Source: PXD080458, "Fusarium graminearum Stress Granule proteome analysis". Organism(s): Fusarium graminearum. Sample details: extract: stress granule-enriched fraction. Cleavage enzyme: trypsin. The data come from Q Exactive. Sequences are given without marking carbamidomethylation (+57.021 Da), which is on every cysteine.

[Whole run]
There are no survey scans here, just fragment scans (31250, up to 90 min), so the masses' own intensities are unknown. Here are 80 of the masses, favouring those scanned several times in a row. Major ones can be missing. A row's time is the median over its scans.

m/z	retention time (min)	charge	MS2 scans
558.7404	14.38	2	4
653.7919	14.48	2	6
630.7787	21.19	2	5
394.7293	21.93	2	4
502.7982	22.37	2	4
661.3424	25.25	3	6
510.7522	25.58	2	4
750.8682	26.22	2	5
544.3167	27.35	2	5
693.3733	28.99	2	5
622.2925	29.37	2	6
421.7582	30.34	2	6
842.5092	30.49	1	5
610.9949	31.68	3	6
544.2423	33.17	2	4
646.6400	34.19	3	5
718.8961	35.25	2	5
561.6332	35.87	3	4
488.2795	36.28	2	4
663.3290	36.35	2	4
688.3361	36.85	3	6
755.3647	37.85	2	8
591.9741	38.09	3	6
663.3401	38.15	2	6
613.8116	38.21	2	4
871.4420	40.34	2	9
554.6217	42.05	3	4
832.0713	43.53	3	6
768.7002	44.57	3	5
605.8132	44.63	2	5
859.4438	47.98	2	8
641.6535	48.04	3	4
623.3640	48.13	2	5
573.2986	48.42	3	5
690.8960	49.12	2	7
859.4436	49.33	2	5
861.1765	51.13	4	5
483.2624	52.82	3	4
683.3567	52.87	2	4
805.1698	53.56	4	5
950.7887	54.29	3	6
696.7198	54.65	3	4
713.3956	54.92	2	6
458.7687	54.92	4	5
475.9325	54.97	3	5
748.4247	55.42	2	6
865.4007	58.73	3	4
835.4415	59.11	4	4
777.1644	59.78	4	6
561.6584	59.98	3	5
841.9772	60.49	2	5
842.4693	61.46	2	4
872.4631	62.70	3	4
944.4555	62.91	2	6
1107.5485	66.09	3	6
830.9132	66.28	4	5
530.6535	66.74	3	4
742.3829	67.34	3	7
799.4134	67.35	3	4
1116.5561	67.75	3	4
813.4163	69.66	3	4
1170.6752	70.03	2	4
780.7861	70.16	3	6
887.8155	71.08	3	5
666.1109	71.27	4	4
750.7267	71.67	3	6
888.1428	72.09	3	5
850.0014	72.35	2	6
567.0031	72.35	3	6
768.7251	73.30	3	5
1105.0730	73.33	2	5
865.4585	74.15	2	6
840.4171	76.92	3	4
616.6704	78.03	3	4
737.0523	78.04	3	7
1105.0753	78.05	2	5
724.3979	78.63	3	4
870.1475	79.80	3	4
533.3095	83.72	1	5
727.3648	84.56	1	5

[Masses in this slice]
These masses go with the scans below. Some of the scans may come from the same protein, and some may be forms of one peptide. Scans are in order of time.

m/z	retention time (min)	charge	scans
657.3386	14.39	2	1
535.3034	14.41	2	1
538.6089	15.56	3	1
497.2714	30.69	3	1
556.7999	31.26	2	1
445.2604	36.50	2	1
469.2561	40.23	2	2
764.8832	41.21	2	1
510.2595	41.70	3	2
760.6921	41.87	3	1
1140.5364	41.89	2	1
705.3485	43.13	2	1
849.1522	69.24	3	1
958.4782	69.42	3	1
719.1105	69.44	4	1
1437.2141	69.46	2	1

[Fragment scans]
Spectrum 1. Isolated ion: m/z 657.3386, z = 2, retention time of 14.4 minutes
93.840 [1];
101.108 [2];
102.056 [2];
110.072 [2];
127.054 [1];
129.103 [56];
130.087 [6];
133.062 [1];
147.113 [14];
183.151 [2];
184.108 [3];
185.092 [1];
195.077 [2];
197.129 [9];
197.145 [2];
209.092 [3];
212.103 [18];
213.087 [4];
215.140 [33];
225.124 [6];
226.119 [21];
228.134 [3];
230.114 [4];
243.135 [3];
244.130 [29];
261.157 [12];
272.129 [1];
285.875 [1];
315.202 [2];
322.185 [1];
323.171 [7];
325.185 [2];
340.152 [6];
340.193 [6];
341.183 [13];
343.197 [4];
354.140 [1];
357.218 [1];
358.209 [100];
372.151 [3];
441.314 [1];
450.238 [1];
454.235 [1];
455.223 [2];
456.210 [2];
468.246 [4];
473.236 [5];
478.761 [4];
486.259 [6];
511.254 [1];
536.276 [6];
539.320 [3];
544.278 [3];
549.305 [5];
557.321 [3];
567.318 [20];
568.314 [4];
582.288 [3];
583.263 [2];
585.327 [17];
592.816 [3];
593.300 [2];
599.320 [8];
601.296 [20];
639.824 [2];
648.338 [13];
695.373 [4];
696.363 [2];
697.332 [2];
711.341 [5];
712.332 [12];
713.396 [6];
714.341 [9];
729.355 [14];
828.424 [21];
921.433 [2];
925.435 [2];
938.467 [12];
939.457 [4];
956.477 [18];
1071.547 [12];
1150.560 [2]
Assignment: EIDKVQGADPNK
Confidence in the match: 99%
Alternatives: none close
Protein: Chromosome 1, complete genome (FG01085.1, I1RBY8, Gibberella zeae)
Fragment matches: 358.21 = y3, 129.10 = y1-H2O, 215.14 = a2, 244.13 = y2-NH3, 828.42 = y8, 601.30 = y6, 567.32 = b5-H2O, 956.48 = b9, 212.10 = internal-PN, 585.33 = b5, 729.36 = y7, 147.11 = y1, 648.34 = precursor-H2O++, 341.18 = y3-NH3, 1071.55 = y10, 261.16 = y2, 938.47 = b9-H2O, 712.33 = y7-NH3, 130.09 = y1-NH3, 486.26 = b4, 340.15 = b3-H2O, 225.12 = b2-H2O, 536.28 = y10++, 711.34 = y7-H2O, 473.24 = y4, 478.76 = y9++, 213.09 = internal-DP, 695.37 = b6-H2O, 468.25 = b4-H2O, 343.20 = internal-DKV, 184.11 = internal-PN-CO, 372.15 = internal-QGAD, 243.14 = b2, 592.82 = y11++, 228.13 = internal-VQ, 544.28 = y5, 456.21 = y4-NH3, 102.06 = a1, 696.36 = b6-NH3, 455.22 = y4-H2O, 101.11 = immonium K, 185.09 = internal-DP-CO

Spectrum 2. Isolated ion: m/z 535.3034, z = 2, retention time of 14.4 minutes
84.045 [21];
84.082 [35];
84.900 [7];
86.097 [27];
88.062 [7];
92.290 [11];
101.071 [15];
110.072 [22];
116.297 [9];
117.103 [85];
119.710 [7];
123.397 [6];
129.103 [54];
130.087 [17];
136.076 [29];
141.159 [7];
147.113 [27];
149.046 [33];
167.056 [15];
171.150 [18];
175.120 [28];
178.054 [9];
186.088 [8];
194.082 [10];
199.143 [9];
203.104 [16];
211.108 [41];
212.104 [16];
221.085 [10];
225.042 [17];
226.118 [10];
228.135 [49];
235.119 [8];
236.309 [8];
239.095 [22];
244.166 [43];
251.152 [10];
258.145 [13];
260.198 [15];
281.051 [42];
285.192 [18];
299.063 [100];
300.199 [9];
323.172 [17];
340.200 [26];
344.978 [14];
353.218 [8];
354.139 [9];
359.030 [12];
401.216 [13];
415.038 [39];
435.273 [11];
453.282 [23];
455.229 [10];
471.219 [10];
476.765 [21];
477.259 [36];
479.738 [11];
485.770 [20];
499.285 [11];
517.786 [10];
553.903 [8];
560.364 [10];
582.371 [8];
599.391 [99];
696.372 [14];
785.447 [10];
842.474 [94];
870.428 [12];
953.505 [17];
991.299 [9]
Assignment: VQGADPNKLK
Confidence in the match: 99%
Alternatives: none close
Protein: Chromosome 1, complete genome (FG01085.1, I1RBY8, Gibberella zeae)
Fragment matches: 599.39 = y5, 842.47 = y8, 129.10 = y1-H2O, 228.14 = b2, 211.11 = b2-NH3, 477.26 = y9-NH3++, 84.08 = immonium K-NH3, 86.10 = immonium L/I, 147.11 = y1, 340.20 = internal-PNK, 453.28 = internal-PNKL, 476.77 = y9-H2O++, 84.05 = immonium Q-NH3, 485.77 = y9++, 953.51 = y9-NH3, 130.09 = y1-NH3, 101.07 = immonium Q, 260.20 = y2, 471.22 = b5, 785.45 = y7, 455.23 = internal-DPNK, 300.20 = y5++, 582.37 = y5-NH3

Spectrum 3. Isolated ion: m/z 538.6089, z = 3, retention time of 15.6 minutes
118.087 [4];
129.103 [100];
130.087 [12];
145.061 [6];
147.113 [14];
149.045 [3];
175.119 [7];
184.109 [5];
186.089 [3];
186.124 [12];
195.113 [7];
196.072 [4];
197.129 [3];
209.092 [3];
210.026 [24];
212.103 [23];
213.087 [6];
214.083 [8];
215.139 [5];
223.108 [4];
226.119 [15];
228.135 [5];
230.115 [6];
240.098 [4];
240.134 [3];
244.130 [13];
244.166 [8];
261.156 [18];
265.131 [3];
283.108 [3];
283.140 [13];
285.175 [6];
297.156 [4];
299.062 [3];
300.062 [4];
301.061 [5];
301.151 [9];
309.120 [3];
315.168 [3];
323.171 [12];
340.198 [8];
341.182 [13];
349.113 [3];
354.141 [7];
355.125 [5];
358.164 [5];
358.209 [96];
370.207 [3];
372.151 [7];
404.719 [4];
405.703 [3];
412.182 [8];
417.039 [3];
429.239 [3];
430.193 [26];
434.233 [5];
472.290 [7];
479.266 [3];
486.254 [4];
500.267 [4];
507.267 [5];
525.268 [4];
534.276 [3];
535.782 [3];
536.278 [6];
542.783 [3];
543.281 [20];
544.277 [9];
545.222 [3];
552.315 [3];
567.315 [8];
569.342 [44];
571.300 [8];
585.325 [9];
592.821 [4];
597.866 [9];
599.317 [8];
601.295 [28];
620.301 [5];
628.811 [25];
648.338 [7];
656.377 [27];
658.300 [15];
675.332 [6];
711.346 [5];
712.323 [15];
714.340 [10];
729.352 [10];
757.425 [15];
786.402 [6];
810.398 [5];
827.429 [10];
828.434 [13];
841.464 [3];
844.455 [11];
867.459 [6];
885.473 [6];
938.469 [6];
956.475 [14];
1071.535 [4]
Compared with scan 1, the neutral mass is about 300.14 Da heavier. Shared peaks include that scan's y3, y5, y6, y7, y8, y10, y10++ and y11++. Moved by the same mass: scan 1's b2 to 543.28 (b5 here), b4 to 786.40 (b7 here), b5 to 885.47 (b8 here).
Assignment: DGKEIDKVQGADPNK
Confidence in the match: 99%
Alternatives: none close
Protein: Chromosome 1, complete genome (FG01085.1, I1RBY8, Gibberella zeae)
Fragment matches: 129.10 = y1-H2O, 358.21 = y3, 601.30 = y6, 430.19 = b4, 628.81 = b12++, 212.10 = internal-PN, 543.28 = b5, 261.16 = y2, 712.32 = y7-NH3, 658.30 = b6, 147.11 = y1, 244.13 = y2-NH3, 828.43 = y8, 283.14 = b3-H2O, 341.18 = y3-NH3, 186.12 = internal-GK, 130.09 = y1-NH3, 729.35 = y7, 301.15 = b3, 544.28 = y5, 412.18 = b4-H2O, 571.30 = b11++, 340.20 = y3-H2O, 648.34 = y12-H2O++, 372.15 = internal-QGAD, 213.09 = internal-DP, 867.46 = b8-H2O, 786.40 = b7, 885.47 = b8, 536.28 = y10++, 145.06 = a2, 358.16 = internal-EID, 228.14 = internal-VQ, 620.30 = b12-NH3++, 507.27 = b9++, 434.23 = b8-H2O++, 711.35 = y7-H2O, 810.40 = y8-H2O, 184.11 = internal-PN-CO, 525.27 = b5-H2O, 486.25 = internal-KEID, 1071.54 = y10, 592.82 = y11++, 500.27 = y14+++, 297.16 = internal-GKE-H2O, 186.09 = internal-QG, 315.17 = internal-GKE, 535.78 = b10++, 405.70 = y8-H2O++

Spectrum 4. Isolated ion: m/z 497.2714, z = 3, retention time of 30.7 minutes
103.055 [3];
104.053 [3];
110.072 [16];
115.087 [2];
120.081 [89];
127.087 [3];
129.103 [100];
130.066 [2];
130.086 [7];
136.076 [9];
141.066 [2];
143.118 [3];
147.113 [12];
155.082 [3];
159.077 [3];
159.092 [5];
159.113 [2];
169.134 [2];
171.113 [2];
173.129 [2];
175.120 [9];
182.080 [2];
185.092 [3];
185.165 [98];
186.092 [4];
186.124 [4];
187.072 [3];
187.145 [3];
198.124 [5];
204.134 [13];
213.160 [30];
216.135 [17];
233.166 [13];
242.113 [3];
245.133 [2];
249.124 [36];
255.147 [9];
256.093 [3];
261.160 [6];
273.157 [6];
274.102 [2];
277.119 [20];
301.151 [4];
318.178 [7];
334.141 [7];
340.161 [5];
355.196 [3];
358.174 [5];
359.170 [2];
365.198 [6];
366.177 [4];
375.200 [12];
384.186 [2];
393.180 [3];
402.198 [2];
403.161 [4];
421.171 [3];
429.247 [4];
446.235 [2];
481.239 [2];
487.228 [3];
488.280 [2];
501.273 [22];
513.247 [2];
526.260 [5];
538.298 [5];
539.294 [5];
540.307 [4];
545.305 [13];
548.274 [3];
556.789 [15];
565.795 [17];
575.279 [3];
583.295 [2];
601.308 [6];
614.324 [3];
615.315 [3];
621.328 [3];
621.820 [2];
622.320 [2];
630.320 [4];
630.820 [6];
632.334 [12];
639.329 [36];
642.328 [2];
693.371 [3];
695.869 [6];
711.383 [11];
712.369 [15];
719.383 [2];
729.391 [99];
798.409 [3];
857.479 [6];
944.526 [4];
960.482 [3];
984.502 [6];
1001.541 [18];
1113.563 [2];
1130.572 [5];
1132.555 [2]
Assignment: VLFEGSKPSGLGNGK
Confidence in the match: 99%
Alternatives: none close
Protein: Chromosome 1, complete genome (FG01085.1, I1RBY8, Gibberella zeae)
Fragment matches: 129.10 = y1-H2O, 729.39 = y8, 185.17 = a2, 120.08 = immonium F, 249.12 = internal-FE-CO, 639.33 = y13++, 213.16 = b2, 501.27 = y11++, 277.12 = internal-FE, 1001.54 = y11, 565.80 = y12++, 216.14 = internal-SK, 712.37 = y8-NH3, 556.79 = y12-H2O++, 545.31 = y6, 204.13 = y2, 233.17 = internal-LF-CO, 147.11 = y1, 632.33 = y7, 375.20 = y4, 711.38 = y8-H2O, 334.14 = internal-FEG, 130.09 = y1-NH3, 318.18 = y3, 695.87 = y14++, 273.16 = y6++, 261.16 = internal-LF, 365.20 = y8++, 630.82 = y13-NH3++, 857.48 = y9, 526.26 = internal-PSGLGN, 1130.57 = y12, 358.17 = y4-NH3, 198.12 = internal-SK-H2O, 630.32 = y13-H2O++, 429.25 = y9++, 301.15 = y3-NH3, 944.53 = y10, 186.12 = y2-H2O, 421.17 = internal-FEGS, 615.32 = b6-H2O, 159.08 = internal-EG-CO, 143.12 = internal-GL-CO, 187.07 = internal-EG, 185.09 = internal-PS, 355.20 = internal-PSGL, 614.32 = y7-H2O, 256.09 = internal-EGS-H2O, 242.11 = internal-PSG, 171.11 = internal-GL, 488.28 = y5, 1113.56 = y12-NH3, 274.10 = internal-EGS, 402.20 = internal-EGSK

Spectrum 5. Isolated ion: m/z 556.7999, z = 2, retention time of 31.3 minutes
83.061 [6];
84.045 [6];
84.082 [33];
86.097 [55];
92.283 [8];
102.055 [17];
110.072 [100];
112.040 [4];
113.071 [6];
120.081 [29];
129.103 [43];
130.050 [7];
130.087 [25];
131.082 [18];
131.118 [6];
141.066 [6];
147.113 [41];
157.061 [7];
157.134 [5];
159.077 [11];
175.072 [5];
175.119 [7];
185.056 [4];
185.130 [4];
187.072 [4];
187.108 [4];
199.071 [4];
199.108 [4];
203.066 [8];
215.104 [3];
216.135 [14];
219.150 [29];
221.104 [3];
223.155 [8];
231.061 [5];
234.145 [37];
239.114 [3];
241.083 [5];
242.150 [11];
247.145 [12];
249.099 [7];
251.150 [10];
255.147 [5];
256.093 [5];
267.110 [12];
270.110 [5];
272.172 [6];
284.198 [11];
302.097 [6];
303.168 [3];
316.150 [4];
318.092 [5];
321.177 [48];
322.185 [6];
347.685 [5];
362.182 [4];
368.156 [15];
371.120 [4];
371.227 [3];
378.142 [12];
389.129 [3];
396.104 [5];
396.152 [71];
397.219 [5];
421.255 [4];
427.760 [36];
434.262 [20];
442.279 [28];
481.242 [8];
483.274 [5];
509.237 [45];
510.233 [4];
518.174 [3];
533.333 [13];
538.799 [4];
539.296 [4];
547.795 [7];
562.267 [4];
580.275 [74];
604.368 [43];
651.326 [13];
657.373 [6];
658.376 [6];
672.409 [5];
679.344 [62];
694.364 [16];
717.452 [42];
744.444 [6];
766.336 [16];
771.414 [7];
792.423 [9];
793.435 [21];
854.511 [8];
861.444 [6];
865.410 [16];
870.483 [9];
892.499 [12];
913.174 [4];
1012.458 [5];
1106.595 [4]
Assignment: (+42.01)-SEHLAVISSK
Confidence in the match: 99%
Alternatives: none close
Protein: Chromosome 1, complete genome (FG01085.1, I1RBY8, Gibberella zeae)
Fragment matches: 110.07 = immonium H, 580.28 = b5, 396.15 = b3, 679.34 = b6, 86.10 = immonium L/I, 321.18 = y3, 509.24 = b4, 129.10 = y1-H2O, 604.37 = y6, 717.45 = y7, 147.11 = y1, 234.15 = y2, 427.76 = y8++, 84.08 = immonium K-NH3, 130.09 = y1-NH3, 434.26 = y4, 102.06 = a1, 368.16 = a3, 216.14 = y2-H2O, 533.33 = y5, 267.11 = internal-EH, 378.14 = b3-H2O, 284.20 = internal-LAV, 251.15 = internal-HL, 792.42 = b7, 854.51 = y8, 223.16 = internal-HL-CO, 481.24 = a4, 547.80 = precursor-H2O++, 157.06 = internal-SS-H2O, 130.05 = b1, 249.10 = internal-EH-H2O, 861.44 = b8-H2O, 84.05 = immonium E-H2O, 175.07 = internal-SS, 483.27 = y9-H2O++, 241.08 = b2-H2O, 157.13 = internal-LA-CO, 421.26 = internal-HLAV, 562.27 = b5-H2O, 185.13 = internal-LA, 303.17 = y3-H2O, 371.23 = internal-AVIS, 239.11 = internal-EH-CO

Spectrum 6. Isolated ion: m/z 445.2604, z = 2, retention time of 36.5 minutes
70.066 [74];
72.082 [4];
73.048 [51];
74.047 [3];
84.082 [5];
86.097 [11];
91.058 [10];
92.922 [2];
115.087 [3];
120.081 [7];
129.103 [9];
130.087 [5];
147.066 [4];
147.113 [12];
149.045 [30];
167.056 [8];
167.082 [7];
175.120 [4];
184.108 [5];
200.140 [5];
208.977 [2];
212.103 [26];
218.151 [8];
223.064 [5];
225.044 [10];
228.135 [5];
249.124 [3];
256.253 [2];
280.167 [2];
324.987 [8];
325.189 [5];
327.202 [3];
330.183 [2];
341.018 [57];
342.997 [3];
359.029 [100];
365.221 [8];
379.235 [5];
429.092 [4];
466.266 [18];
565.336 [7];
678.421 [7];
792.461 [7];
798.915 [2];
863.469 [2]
Assignment: PNLVTFAK
Confidence in the match: 99%
Alternatives: none close
Protein: Chromosome 1, complete genome (FG01085.1, I1RBY8, Gibberella zeae)
Fragment matches: 70.07 = immonium P, 212.10 = b2, 466.27 = y4, 147.11 = y1, 86.10 = immonium L/I, 129.10 = y1-H2O, 218.15 = y2, 365.22 = y3, 120.08 = immonium F, 565.34 = y5, 678.42 = y6, 792.46 = y7, 130.09 = y1-NH3, 200.14 = y2-H2O, 184.11 = a2, 325.19 = b3, 84.08 = immonium K-NH3, 72.08 = immonium V, 327.20 = internal-NLV

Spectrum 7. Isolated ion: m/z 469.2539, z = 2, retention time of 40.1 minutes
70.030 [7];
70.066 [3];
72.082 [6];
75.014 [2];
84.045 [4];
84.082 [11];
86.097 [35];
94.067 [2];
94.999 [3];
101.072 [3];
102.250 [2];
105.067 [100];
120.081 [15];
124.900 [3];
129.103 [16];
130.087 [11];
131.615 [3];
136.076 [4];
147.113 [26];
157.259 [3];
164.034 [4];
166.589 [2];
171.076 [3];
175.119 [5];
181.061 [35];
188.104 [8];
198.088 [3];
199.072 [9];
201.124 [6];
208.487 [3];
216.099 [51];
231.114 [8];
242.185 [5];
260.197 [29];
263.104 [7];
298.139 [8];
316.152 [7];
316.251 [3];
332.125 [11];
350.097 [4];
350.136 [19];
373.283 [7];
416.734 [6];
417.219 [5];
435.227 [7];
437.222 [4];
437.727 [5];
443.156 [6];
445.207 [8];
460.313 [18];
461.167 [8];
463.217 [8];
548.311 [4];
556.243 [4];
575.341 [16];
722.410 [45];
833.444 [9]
Assignment: SQFDSLLK
Confidence in the match: 99%
Alternatives: none close
Protein: Chromosome 1, complete genome (FG01085.1, I1RBY8, Gibberella zeae)
Fragment matches: 216.10 = b2, 722.41 = y6, 86.10 = immonium L/I, 260.20 = y2, 147.11 = y1, 350.14 = internal-FDS, 460.31 = y4, 575.34 = y5, 129.10 = y1-H2O, 120.08 = immonium F, 84.08 = immonium K-NH3, 130.09 = y1-NH3, 332.13 = internal-FDS-H2O, 833.44 = y7-NH3, 199.07 = b2-NH3, 298.14 = internal-DSL-H2O, 461.17 = b4-NH3, 463.22 = internal-FDSL, 188.10 = a2, 373.28 = y3, 263.10 = internal-FD, 316.15 = internal-DSL, 201.12 = internal-SL, 416.73 = y7-H2O++, 242.19 = y2-H2O, 84.05 = immonium Q-NH3, 198.09 = b2-H2O, 101.07 = immonium Q

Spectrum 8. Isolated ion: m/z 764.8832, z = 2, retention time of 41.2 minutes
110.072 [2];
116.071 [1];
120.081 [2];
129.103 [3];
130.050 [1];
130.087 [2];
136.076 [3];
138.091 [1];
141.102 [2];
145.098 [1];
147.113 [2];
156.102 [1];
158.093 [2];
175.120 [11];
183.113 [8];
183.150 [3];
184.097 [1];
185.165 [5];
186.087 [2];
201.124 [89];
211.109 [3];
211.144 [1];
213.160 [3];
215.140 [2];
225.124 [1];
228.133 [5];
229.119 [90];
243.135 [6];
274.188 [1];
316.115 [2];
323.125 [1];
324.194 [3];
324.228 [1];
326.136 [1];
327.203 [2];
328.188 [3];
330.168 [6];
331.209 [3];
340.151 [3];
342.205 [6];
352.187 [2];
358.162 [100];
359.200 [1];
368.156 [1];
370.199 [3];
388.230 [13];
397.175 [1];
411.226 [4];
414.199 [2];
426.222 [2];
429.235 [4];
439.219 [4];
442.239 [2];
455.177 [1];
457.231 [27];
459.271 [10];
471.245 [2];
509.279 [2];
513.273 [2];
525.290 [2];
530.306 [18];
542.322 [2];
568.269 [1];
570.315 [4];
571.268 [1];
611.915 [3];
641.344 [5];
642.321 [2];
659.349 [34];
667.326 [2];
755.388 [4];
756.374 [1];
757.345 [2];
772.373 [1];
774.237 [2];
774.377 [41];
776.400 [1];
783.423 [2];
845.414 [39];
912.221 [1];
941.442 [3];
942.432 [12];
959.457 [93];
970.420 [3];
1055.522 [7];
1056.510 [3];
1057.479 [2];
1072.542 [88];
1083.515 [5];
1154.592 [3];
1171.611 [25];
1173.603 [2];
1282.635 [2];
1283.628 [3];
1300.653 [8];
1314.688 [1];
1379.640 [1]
Assignment: DLEVLNADEAAGGVR
Confidence in the match: 99%
Alternatives: none close
Protein: Chromosome 1, complete genome (FG01085.1, I1RBY8, Gibberella zeae)
Fragment matches: 358.16 = b3, 959.46 = y10, 229.12 = b2, 201.12 = a2, 1072.54 = y11, 774.38 = y8, 845.41 = y9, 659.35 = y7, 457.23 = b4, 1171.61 = y12, 530.31 = y6, 388.23 = y4, 942.43 = y10-NH3, 175.12 = y1, 459.27 = y5, 1300.65 = y13, 1055.52 = y11-NH3, 243.14 = internal-LE, 342.21 = internal-LEV, 330.17 = a3, 641.34 = y7-H2O, 185.17 = internal-VL-CO, 228.13 = internal-LN, 439.22 = b4-H2O, 570.32 = b5, 429.24 = a4, 755.39 = b7, 213.16 = internal-VL, 1283.63 = y13-NH3, 1154.59 = y12-NH3, 331.21 = y3, 340.15 = b3-H2O, 211.11 = b2-H2O, 941.44 = y10-H2O, 324.19 = internal-LEV-H2O, 186.09 = internal-NA, 327.20 = internal-VLN, 542.32 = a5, 442.24 = y5-NH3, 1282.64 = y13-H2O, 414.20 = internal-LNAD, 215.14 = internal-LE-CO, 667.33 = b6-NH3, 757.35 = y8-NH3, 158.09 = y1-NH3, 316.12 = internal-ADE, 642.32 = y7-NH3, 756.37 = precursor-NH3++, 274.19 = y2, 225.12 = internal-LE-H2O

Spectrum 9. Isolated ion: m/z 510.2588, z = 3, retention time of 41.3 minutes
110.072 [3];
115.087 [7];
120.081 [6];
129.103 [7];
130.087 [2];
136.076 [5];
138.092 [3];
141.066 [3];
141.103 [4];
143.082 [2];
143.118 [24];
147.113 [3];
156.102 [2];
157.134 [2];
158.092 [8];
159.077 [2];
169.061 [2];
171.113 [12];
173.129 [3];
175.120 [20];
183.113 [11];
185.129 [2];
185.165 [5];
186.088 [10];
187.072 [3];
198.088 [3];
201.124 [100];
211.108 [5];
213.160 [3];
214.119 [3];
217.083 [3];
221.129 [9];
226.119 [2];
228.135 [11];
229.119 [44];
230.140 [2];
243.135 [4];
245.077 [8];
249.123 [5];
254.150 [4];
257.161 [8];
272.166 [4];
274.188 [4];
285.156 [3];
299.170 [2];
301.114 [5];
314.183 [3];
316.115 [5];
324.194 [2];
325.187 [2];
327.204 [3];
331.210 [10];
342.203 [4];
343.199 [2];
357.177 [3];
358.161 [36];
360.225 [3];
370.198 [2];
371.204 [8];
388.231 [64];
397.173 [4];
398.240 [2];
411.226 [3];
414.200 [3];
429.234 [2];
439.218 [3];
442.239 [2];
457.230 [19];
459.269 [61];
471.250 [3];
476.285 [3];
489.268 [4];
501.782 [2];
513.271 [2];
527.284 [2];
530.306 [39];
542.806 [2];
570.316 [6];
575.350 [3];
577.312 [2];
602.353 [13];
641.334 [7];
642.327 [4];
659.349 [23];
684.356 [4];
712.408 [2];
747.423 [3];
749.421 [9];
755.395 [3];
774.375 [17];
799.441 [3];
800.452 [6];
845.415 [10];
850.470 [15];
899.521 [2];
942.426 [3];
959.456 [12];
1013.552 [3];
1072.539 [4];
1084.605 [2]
The same neutral mass as scan 8, at another charge and at about the same time. The peaks in common include scan 8's y4, y5, y6, y7, y8, y9, y10 and y11.
Assignment: DLEVLNADEAAGGVR
Confidence in the match: 99%
Alternatives: none close
Protein: Chromosome 1, complete genome (FG01085.1, I1RBY8, Gibberella zeae)
Fragment matches: 201.12 = a2, 388.23 = y4, 459.27 = y5, 229.12 = b2, 530.31 = y6, 358.16 = b3, 659.35 = y7, 175.12 = y1, 457.23 = b4, 774.38 = y8, 959.46 = y10, 228.14 = internal-LN, 845.42 = y9, 331.21 = y3, 186.09 = internal-NA, 371.20 = y4-NH3, 158.09 = y1-NH3, 257.16 = y2-NH3, 245.08 = internal-DE, 641.33 = y7-H2O, 115.09 = internal-AA-CO, 570.32 = b5, 211.11 = b2-H2O, 185.17 = internal-VL-CO, 301.11 = internal-NAD, 316.12 = internal-ADE, 243.14 = internal-LE, 1072.54 = y11, 274.19 = y2, 342.20 = internal-LEV, 684.36 = b6, 642.33 = y7-NH3, 327.20 = internal-VLN, 285.16 = internal-AGGV, 439.22 = b4-H2O, 187.07 = internal-AD, 755.40 = b7, 217.08 = internal-DE-CO, 414.20 = internal-LNAD, 314.18 = y3-NH3, 213.16 = internal-VL, 942.43 = y10-NH3, 214.12 = internal-GGV, 398.24 = internal-VLNA, 230.14 = y5++, 429.23 = a4, 159.08 = internal-AD-CO, 299.17 = internal-LNA, 143.08 = internal-AA, 442.24 = y5-NH3, 324.19 = internal-LEV-H2O
Likely interfering peptide: AVTFLENVK, charge 2, m/z 510.79; its peaks: 147.11 = y1, 171.11 = b2, 360.23 = y3, 489.27 = y4, 602.35 = y5, 749.42 = y6, 850.47 = y7

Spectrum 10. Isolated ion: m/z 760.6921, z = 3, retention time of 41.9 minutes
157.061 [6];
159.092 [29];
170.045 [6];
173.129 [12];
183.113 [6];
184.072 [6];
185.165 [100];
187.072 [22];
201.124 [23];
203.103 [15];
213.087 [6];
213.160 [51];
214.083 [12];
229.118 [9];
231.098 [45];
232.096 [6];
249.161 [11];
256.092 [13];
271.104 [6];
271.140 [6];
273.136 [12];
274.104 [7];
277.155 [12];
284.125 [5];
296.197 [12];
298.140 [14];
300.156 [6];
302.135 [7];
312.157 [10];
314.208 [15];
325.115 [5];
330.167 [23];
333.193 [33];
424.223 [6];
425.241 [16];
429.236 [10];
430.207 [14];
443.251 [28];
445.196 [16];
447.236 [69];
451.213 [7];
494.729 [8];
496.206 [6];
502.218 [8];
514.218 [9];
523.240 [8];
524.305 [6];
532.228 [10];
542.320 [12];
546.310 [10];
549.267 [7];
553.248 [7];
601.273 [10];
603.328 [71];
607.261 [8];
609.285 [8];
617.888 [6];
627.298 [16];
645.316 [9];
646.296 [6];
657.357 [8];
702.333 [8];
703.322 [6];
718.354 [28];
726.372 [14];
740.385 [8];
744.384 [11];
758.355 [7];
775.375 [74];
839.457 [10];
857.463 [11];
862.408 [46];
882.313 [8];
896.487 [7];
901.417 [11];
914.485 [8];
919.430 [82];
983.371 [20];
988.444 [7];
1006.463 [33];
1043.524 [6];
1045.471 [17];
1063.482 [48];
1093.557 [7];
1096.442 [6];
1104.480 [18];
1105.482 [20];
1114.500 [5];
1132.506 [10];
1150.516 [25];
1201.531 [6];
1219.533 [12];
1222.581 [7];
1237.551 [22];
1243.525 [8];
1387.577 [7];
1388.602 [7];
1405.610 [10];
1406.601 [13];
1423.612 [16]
Assignment: LVTEVDSLGESSGSGSGDGVNWK
Confidence in the match: 99%
Alternatives: none close
Protein: Chromosome 1, complete genome (FG01085.1, I1RBY8, Gibberella zeae)
Fragment matches: 185.17 = a2, 919.43 = y9, 775.38 = y7, 603.33 = y5, 447.24 = y3, 213.16 = b2, 1063.48 = y11, 862.41 = y8, 231.10 = internal-TE, 1006.46 = y10, 333.19 = y2, 159.09 = immonium W, 443.25 = b4, 718.35 = y6, 1150.52 = y12, 330.17 = internal-VTE, 201.12 = internal-VT, 1237.55 = y13, 187.07 = internal-GE, 1045.47 = y11-H2O, 445.20 = internal-TEVD, 425.24 = b4-H2O, 1423.61 = y15, 203.10 = internal-TE-CO, 314.21 = b3, 430.21 = y3-NH3, 726.37 = b7-H2O, 256.09 = internal-GES-H2O, 296.20 = b3-H2O, 214.08 = internal-SSG-H2O, 173.13 = internal-VT-CO, 542.32 = b5, 1219.53 = y13-H2O, 857.46 = b8, 744.38 = b7, 901.42 = y9-H2O, 546.31 = y4, 1405.61 = y15-H2O, 312.16 = internal-VTE-H2O, 1132.51 = y12-H2O, 429.24 = internal-VTEV, 839.46 = b8-H2O, 229.12 = internal-EV, 494.73 = y10-H2O++, 914.49 = b9, 523.24 = y11-H2O++, 758.36 = y7-NH3, 988.44 = y10-H2O, 274.10 = internal-GES, 302.14 = internal-VDS, 451.21 = y9-H2O++, 213.09 = internal-TE-H2O, 524.31 = b5-H2O, 183.11 = internal-VT-H2O, 300.16 = internal-LGE, 1043.52 = b10, 232.10 = internal-SSG, 271.14 = internal-GVN, 284.13 = internal-VDS-H2O

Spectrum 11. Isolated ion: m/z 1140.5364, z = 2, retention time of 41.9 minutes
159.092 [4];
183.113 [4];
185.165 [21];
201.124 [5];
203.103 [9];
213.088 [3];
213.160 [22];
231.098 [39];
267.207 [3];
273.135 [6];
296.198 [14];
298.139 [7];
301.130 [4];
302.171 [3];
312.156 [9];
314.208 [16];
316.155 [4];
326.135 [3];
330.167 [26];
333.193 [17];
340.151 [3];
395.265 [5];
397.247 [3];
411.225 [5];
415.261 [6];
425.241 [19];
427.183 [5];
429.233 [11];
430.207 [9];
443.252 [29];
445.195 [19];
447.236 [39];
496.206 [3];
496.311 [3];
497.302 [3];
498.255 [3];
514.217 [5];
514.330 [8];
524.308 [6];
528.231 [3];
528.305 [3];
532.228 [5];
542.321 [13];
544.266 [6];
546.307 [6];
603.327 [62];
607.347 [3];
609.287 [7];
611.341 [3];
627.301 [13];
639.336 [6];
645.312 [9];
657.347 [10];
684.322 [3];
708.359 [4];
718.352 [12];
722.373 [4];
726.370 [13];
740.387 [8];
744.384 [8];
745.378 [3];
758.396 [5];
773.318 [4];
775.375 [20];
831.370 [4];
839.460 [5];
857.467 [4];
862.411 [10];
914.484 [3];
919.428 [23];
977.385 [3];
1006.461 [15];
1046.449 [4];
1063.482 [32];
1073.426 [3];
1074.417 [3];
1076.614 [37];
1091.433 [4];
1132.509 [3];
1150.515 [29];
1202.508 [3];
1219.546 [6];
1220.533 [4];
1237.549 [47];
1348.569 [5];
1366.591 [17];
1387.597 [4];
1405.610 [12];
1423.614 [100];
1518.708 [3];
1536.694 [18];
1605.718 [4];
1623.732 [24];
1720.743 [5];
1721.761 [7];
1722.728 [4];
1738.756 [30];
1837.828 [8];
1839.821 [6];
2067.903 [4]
The same neutral mass as scan 10, in a different charge state and at about the same time. Recurring here: that scan's y7, y8, y9, y10, y11, y12, y13 and y15.
Assignment: LVTEVDSLGESSGSGSGDGVNWK
Confidence in the match: 99%
Alternatives: none close
Protein: Chromosome 1, complete genome (FG01085.1, I1RBY8, Gibberella zeae)
Fragment matches: 1423.61 = y15, 603.33 = y5, 1237.55 = y13, 447.24 = y3, 231.10 = internal-TE, 1063.48 = y11, 1738.76 = y18, 443.25 = b4, 1150.52 = y12, 330.17 = internal-VTE, 1623.73 = y17, 919.43 = y9, 213.16 = b2, 185.17 = a2, 775.38 = y7, 445.20 = internal-TEVD, 425.24 = b4-H2O, 1536.69 = y16, 1366.59 = y14, 333.19 = y2, 314.21 = b3, 1006.46 = y10, 296.20 = b3-H2O, 726.37 = b7-H2O, 542.32 = b5, 1405.61 = y15-H2O, 718.35 = y6, 429.23 = internal-VTEV, 657.35 = b6, 862.41 = y8, 430.21 = y3-NH3, 312.16 = internal-VTE-H2O, 203.10 = internal-TE-CO, 1837.83 = y19, 744.38 = b7, 1721.76 = y18-H2O isotope, 524.31 = b5-H2O, 639.34 = b6-H2O, 273.14 = internal-NW-CO, 1219.55 = y13-H2O, 546.31 = y4, 201.12 = internal-VT, 839.46 = b8-H2O, 1720.74 = y18-H2O, 1348.57 = y14-H2O, 159.09 = immonium W, 183.11 = internal-VT-H2O, 857.47 = b8, 1605.72 = y17-H2O, 301.13 = internal-NW, 1046.45 = y11-NH3, 2067.90 = y21, 213.09 = internal-TE-H2O, 1132.51 = y12-H2O, 914.48 = b9

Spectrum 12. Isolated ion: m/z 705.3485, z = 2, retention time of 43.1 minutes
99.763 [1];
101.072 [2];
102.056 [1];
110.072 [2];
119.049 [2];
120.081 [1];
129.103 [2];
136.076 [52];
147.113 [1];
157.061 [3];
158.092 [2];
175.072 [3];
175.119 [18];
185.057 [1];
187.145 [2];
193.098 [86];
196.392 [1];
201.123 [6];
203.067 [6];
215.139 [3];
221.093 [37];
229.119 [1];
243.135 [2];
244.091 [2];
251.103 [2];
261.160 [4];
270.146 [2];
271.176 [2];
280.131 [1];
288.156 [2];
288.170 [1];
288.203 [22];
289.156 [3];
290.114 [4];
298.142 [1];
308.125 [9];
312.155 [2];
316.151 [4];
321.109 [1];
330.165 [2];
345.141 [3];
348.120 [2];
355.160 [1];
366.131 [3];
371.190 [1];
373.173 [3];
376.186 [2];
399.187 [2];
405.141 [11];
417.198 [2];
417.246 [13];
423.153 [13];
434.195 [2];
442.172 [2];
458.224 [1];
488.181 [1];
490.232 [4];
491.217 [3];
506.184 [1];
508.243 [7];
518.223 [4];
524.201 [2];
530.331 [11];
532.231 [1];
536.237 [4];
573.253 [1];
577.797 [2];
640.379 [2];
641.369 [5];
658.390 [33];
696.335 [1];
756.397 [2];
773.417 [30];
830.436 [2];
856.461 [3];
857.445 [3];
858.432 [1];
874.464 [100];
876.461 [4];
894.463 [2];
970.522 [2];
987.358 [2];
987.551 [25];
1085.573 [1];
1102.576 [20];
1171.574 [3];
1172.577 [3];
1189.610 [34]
Assignment: GYSDITDQIELR
Confidence in the match: 99%
Alternatives: none close
Protein: Chromosome 1, complete genome (FG01085.1, I1RBY8, Gibberella zeae)
Fragment matches: 874.46 = y7, 193.10 = a2, 136.08 = immonium Y, 221.09 = b2, 1189.61 = y10, 658.39 = y5, 773.42 = y6, 987.55 = y8, 288.20 = y2, 1102.58 = y9, 175.12 = y1, 417.25 = y3, 423.15 = b4, 405.14 = b4-H2O, 530.33 = y4, 308.13 = b3, 508.24 = a5, 201.12 = internal-DI-CO, 203.07 = internal-SD, 641.37 = y5-NH3, 316.15 = internal-SDI, 536.24 = b5, 290.11 = b3-H2O, 518.22 = b5-H2O, 345.14 = internal-TDQ, 1172.58 = y10-NH3, 215.14 = internal-IT, 366.13 = internal-YSD, 175.07 = internal-SD-CO, 857.45 = y7-NH3, 856.46 = y7-H2O, 417.20 = internal-SDIT, 640.38 = y5-H2O, 251.10 = internal-YS, 271.18 = y2-NH3, 244.09 = internal-DQ, 158.09 = y1-NH3, 348.12 = internal-YSD-H2O, 243.14 = internal-IE, 187.15 = internal-IT-CO, 756.40 = y6-NH3, 101.07 = immonium Q, 970.52 = y8-NH3, 312.16 = internal-DIT-H2O, 330.17 = internal-DIT, 102.06 = immonium E, 458.22 = internal-ITDQ, 185.06 = internal-SD-H2O, 298.14 = internal-SDI-H2O, 280.13 = a3, 229.12 = internal-DI, 371.19 = internal-QIE

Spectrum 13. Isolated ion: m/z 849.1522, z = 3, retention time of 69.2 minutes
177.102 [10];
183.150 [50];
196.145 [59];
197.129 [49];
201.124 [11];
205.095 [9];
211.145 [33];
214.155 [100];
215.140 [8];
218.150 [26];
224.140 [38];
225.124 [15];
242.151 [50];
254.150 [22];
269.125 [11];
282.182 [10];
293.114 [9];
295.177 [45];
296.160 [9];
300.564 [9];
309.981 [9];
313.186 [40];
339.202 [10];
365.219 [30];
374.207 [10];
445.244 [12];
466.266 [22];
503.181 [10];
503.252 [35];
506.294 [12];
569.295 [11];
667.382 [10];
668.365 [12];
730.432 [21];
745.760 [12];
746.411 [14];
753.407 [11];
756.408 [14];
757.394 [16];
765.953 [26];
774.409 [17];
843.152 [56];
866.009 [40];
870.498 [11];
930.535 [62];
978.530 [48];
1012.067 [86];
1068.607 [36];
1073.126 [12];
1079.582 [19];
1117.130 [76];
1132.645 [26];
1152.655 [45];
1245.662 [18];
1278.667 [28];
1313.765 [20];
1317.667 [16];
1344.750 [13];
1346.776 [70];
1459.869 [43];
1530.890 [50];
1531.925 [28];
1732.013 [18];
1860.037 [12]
Compared with scan 6, the neutral mass is about 1655.93 Da heavier. Recurring here: scan 6's y2, y3 and y4.
Assignment: QIAPLYESLAITLSRPNLVTFAK
Confidence in the match: 99%
Alternatives: none close
Protein: Chromosome 1, complete genome (FG01085.1, I1RBY8, Gibberella zeae)
Fragment matches: 214.16 = a2, 1012.07 = y18++, 1117.13 = y20++, 1346.78 = y12, 930.54 = y17++, 843.15 = precursor-H2O+++, 183.15 = internal-PL-CO, 1530.89 = y14, 242.15 = b2, 197.13 = internal-IT-H2O, 295.18 = b3-H2O, 1152.66 = y21++, 1459.87 = y13, 866.01 = y16++, 313.19 = b3, 224.14 = b2-H2O, 1068.61 = y19++, 503.25 = internal-PLYE, 211.15 = internal-PL, 365.22 = y3, 218.15 = y2, 765.95 = y14++, 1132.65 = y10, 466.27 = y4, 730.43 = y13++, 225.12 = b2-NH3, 1860.04 = y17, 506.29 = b5-NH3, 445.24 = internal-APLY, 668.37 = b6-H2O, 201.12 = y2-NH3, 282.18 = internal-IAP, 374.21 = internal-PLY, 293.11 = internal-YE, 296.16 = b3-NH3, 215.14 = internal-IT

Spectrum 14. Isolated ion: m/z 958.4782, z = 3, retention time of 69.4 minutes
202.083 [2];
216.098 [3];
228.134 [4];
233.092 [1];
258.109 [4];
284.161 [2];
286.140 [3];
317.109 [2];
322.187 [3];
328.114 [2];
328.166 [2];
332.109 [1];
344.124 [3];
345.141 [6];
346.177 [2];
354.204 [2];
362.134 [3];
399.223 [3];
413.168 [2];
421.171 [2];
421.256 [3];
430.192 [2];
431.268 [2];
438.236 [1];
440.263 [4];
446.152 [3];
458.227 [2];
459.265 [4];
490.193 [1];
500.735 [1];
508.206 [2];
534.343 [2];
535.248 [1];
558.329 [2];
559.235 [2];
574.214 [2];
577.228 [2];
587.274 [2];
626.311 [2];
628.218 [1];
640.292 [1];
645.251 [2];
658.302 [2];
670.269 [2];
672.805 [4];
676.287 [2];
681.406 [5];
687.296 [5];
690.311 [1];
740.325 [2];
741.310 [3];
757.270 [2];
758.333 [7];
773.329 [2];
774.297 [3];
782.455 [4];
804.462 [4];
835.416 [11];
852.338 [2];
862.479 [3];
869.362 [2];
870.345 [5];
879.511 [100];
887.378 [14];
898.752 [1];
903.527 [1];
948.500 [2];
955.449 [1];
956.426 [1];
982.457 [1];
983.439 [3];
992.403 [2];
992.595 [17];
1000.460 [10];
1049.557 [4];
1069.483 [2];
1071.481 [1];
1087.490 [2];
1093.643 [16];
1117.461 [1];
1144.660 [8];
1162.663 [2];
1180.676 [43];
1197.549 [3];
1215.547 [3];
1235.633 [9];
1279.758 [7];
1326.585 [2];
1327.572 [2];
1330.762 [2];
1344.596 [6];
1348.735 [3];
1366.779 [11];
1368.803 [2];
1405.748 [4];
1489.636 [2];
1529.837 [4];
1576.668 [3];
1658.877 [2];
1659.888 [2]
Assignment: INSDEQAELSQEYSVSTLPTFLVFR
Confidence in the match: 99%
Alternatives: none close
Protein: Chromosome 1, complete genome (FG01085.1, I1RBY8, Gibberella zeae)
Fragment matches: 879.51 = y7, 1180.68 = y10, 992.60 = y8, 1093.64 = y9, 887.38 = b8, 1366.78 = y12, 1000.46 = b9, 1279.76 = y11, 758.33 = b7, 1344.60 = b12, 345.14 = internal-SQE, 687.30 = b6, 681.41 = y5, 870.35 = b8-NH3, 459.27 = internal-LPTF, 258.11 = internal-EQ, 1529.84 = y13, 228.13 = b2, 440.26 = y7++, 1049.56 = y18-H2O++, 782.46 = y6, 983.44 = b9-NH3, 216.10 = internal-SQ, 1215.55 = b11, 399.22 = internal-STLP, 421.26 = y3, 322.19 = y2, 446.15 = internal-NSDE, 1197.55 = b11-H2O, 1576.67 = b14-H2O, 741.31 = b7-NH3, 862.48 = y7-NH3, 534.34 = y4, 559.24 = b5, 458.23 = internal-ELSQ, 1659.89 = y14 isotope, 508.21 = internal-SQEY, 1069.48 = b10-H2O, 1162.66 = y10-H2O, 558.33 = internal-PTFLV, 1327.57 = b12-NH3, 346.18 = internal-PTF, 1087.49 = b10, 430.19 = b4, 328.17 = internal-PTF-H2O, 670.27 = b6-NH3, 869.36 = b8-H2O, 1658.88 = y14, 740.33 = b7-H2O, 317.11 = internal-NSD, 421.17 = internal-QEY, 413.17 = b4-NH3, 1326.59 = b12-H2O, 202.08 = internal-NS, 1489.64 = b13-H2O, 332.11 = internal-SDE, 982.46 = b9-H2O

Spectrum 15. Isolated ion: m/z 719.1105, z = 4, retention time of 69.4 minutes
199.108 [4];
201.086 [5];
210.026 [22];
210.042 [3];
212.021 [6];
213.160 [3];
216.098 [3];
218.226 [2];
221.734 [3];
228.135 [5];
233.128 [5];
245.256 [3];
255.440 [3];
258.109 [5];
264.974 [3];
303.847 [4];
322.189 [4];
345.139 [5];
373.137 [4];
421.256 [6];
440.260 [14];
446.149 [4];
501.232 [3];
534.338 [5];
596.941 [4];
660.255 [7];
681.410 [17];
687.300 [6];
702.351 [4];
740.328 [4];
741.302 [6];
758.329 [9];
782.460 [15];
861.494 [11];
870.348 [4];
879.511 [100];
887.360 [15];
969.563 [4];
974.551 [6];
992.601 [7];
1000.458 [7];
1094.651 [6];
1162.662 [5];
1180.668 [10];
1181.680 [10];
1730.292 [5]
Same neutral mass as scan 14, in a different charge state and at about the same time. The peaks in common include that scan's y3, y4, y5, y6, y7, y7++, y8 and y10.
Assignment: INSDEQAELSQEYSVSTLPTFLVFR
Confidence in the match: 99%
Alternatives: none close
Protein: Chromosome 1, complete genome (FG01085.1, I1RBY8, Gibberella zeae)
Fragment matches: 879.51 = y7, 681.41 = y5, 887.36 = b8, 782.46 = y6, 440.26 = y7++, 861.49 = y7-H2O, 1181.68 = y10 isotope, 1180.67 = y10, 758.33 = b7, 1000.46 = b9, 992.60 = y8, 687.30 = b6, 421.26 = y3, 741.30 = b7-NH3, 1162.66 = y10-H2O, 345.14 = internal-SQE, 534.34 = y4, 258.11 = internal-EQ, 228.14 = b2, 201.09 = internal-AE, 870.35 = b8-NH3, 199.11 = internal-PT, 740.33 = b7-H2O, 373.14 = internal-DEQ, 322.19 = y2, 216.10 = internal-SQ, 213.16 = internal-LV

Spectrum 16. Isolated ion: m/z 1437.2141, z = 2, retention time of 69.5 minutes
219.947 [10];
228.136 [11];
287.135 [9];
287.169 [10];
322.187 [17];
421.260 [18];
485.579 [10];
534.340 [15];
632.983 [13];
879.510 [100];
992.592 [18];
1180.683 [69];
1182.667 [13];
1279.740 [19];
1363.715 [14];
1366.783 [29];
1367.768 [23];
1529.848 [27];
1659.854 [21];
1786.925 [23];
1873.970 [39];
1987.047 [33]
The same neutral mass as scan 15, in a different charge state and at about the same time. Shared peaks include scan 15's b2, y2, y3, y4, y7, y8 and y10.
Assignment: INSDEQAELSQEYSVSTLPTFLVFR
Confidence in the match: 99%
Alternatives: none close
Protein: Chromosome 1, complete genome (FG01085.1, I1RBY8, Gibberella zeae)
Fragment matches: 879.51 = y7, 1180.68 = y10, 1873.97 = y16, 1987.05 = y17, 1366.78 = y12, 1529.85 = y13, 1786.93 = y15, 1279.74 = y11, 992.59 = y8, 421.26 = y3, 322.19 = y2, 534.34 = y4, 228.14 = b2, 287.17 = a3

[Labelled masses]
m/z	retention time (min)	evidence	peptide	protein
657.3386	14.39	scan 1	EIDKVQGADPNK	Chromosome 1, complete genome (I1RBY8)
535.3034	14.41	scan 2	VQGADPNKLK	Chromosome 1, complete genome (I1RBY8)
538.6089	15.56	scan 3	DGKEIDKVQGADPNK	Chromosome 1, complete genome (I1RBY8)
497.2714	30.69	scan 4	VLFEGSKPSGLGNGK	Chromosome 1, complete genome (I1RBY8)
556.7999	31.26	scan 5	(+42.01)-SEHLAVISSK	Chromosome 1, complete genome (I1RBY8)
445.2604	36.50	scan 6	PNLVTFAK	Chromosome 1, complete genome (I1RBY8)
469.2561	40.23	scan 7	SQFDSLLK	Chromosome 1, complete genome (I1RBY8)
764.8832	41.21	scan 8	DLEVLNADEAAGGVR	Chromosome 1, complete genome (I1RBY8)
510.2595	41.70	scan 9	DLEVLNADEAAGGVR	Chromosome 1, complete genome (I1RBY8)
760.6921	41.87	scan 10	LVTEVDSLGESSGSGSGDGVNWK	Chromosome 1, complete genome (I1RBY8)
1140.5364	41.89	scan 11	LVTEVDSLGESSGSGSGDGVNWK	Chromosome 1, complete genome (I1RBY8)
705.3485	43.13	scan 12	GYSDITDQIELR	Chromosome 1, complete genome (I1RBY8)
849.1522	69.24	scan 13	QIAPLYESLAITLSRPNLVTFAK	Chromosome 1, complete genome (I1RBY8)
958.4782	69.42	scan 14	INSDEQAELSQEYSVSTLPTFLVFR	Chromosome 1, complete genome (I1RBY8)
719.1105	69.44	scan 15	INSDEQAELSQEYSVSTLPTFLVFR	Chromosome 1, complete genome (I1RBY8)
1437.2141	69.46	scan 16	INSDEQAELSQEYSVSTLPTFLVFR	Chromosome 1, complete genome (I1RBY8)

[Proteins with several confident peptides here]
- Scans 1, 2, 3, 4, 5, 6, 7, 8, 9, 10, 11, 12, 13, 14, 15 and 16: 12 peptides of Chromosome 1, complete genome (FG01085.1, I1RBY8, Gibberella zeae). These scans cover residues 2-19, 38-102, 108-130 and 137-178 of its 320 residues.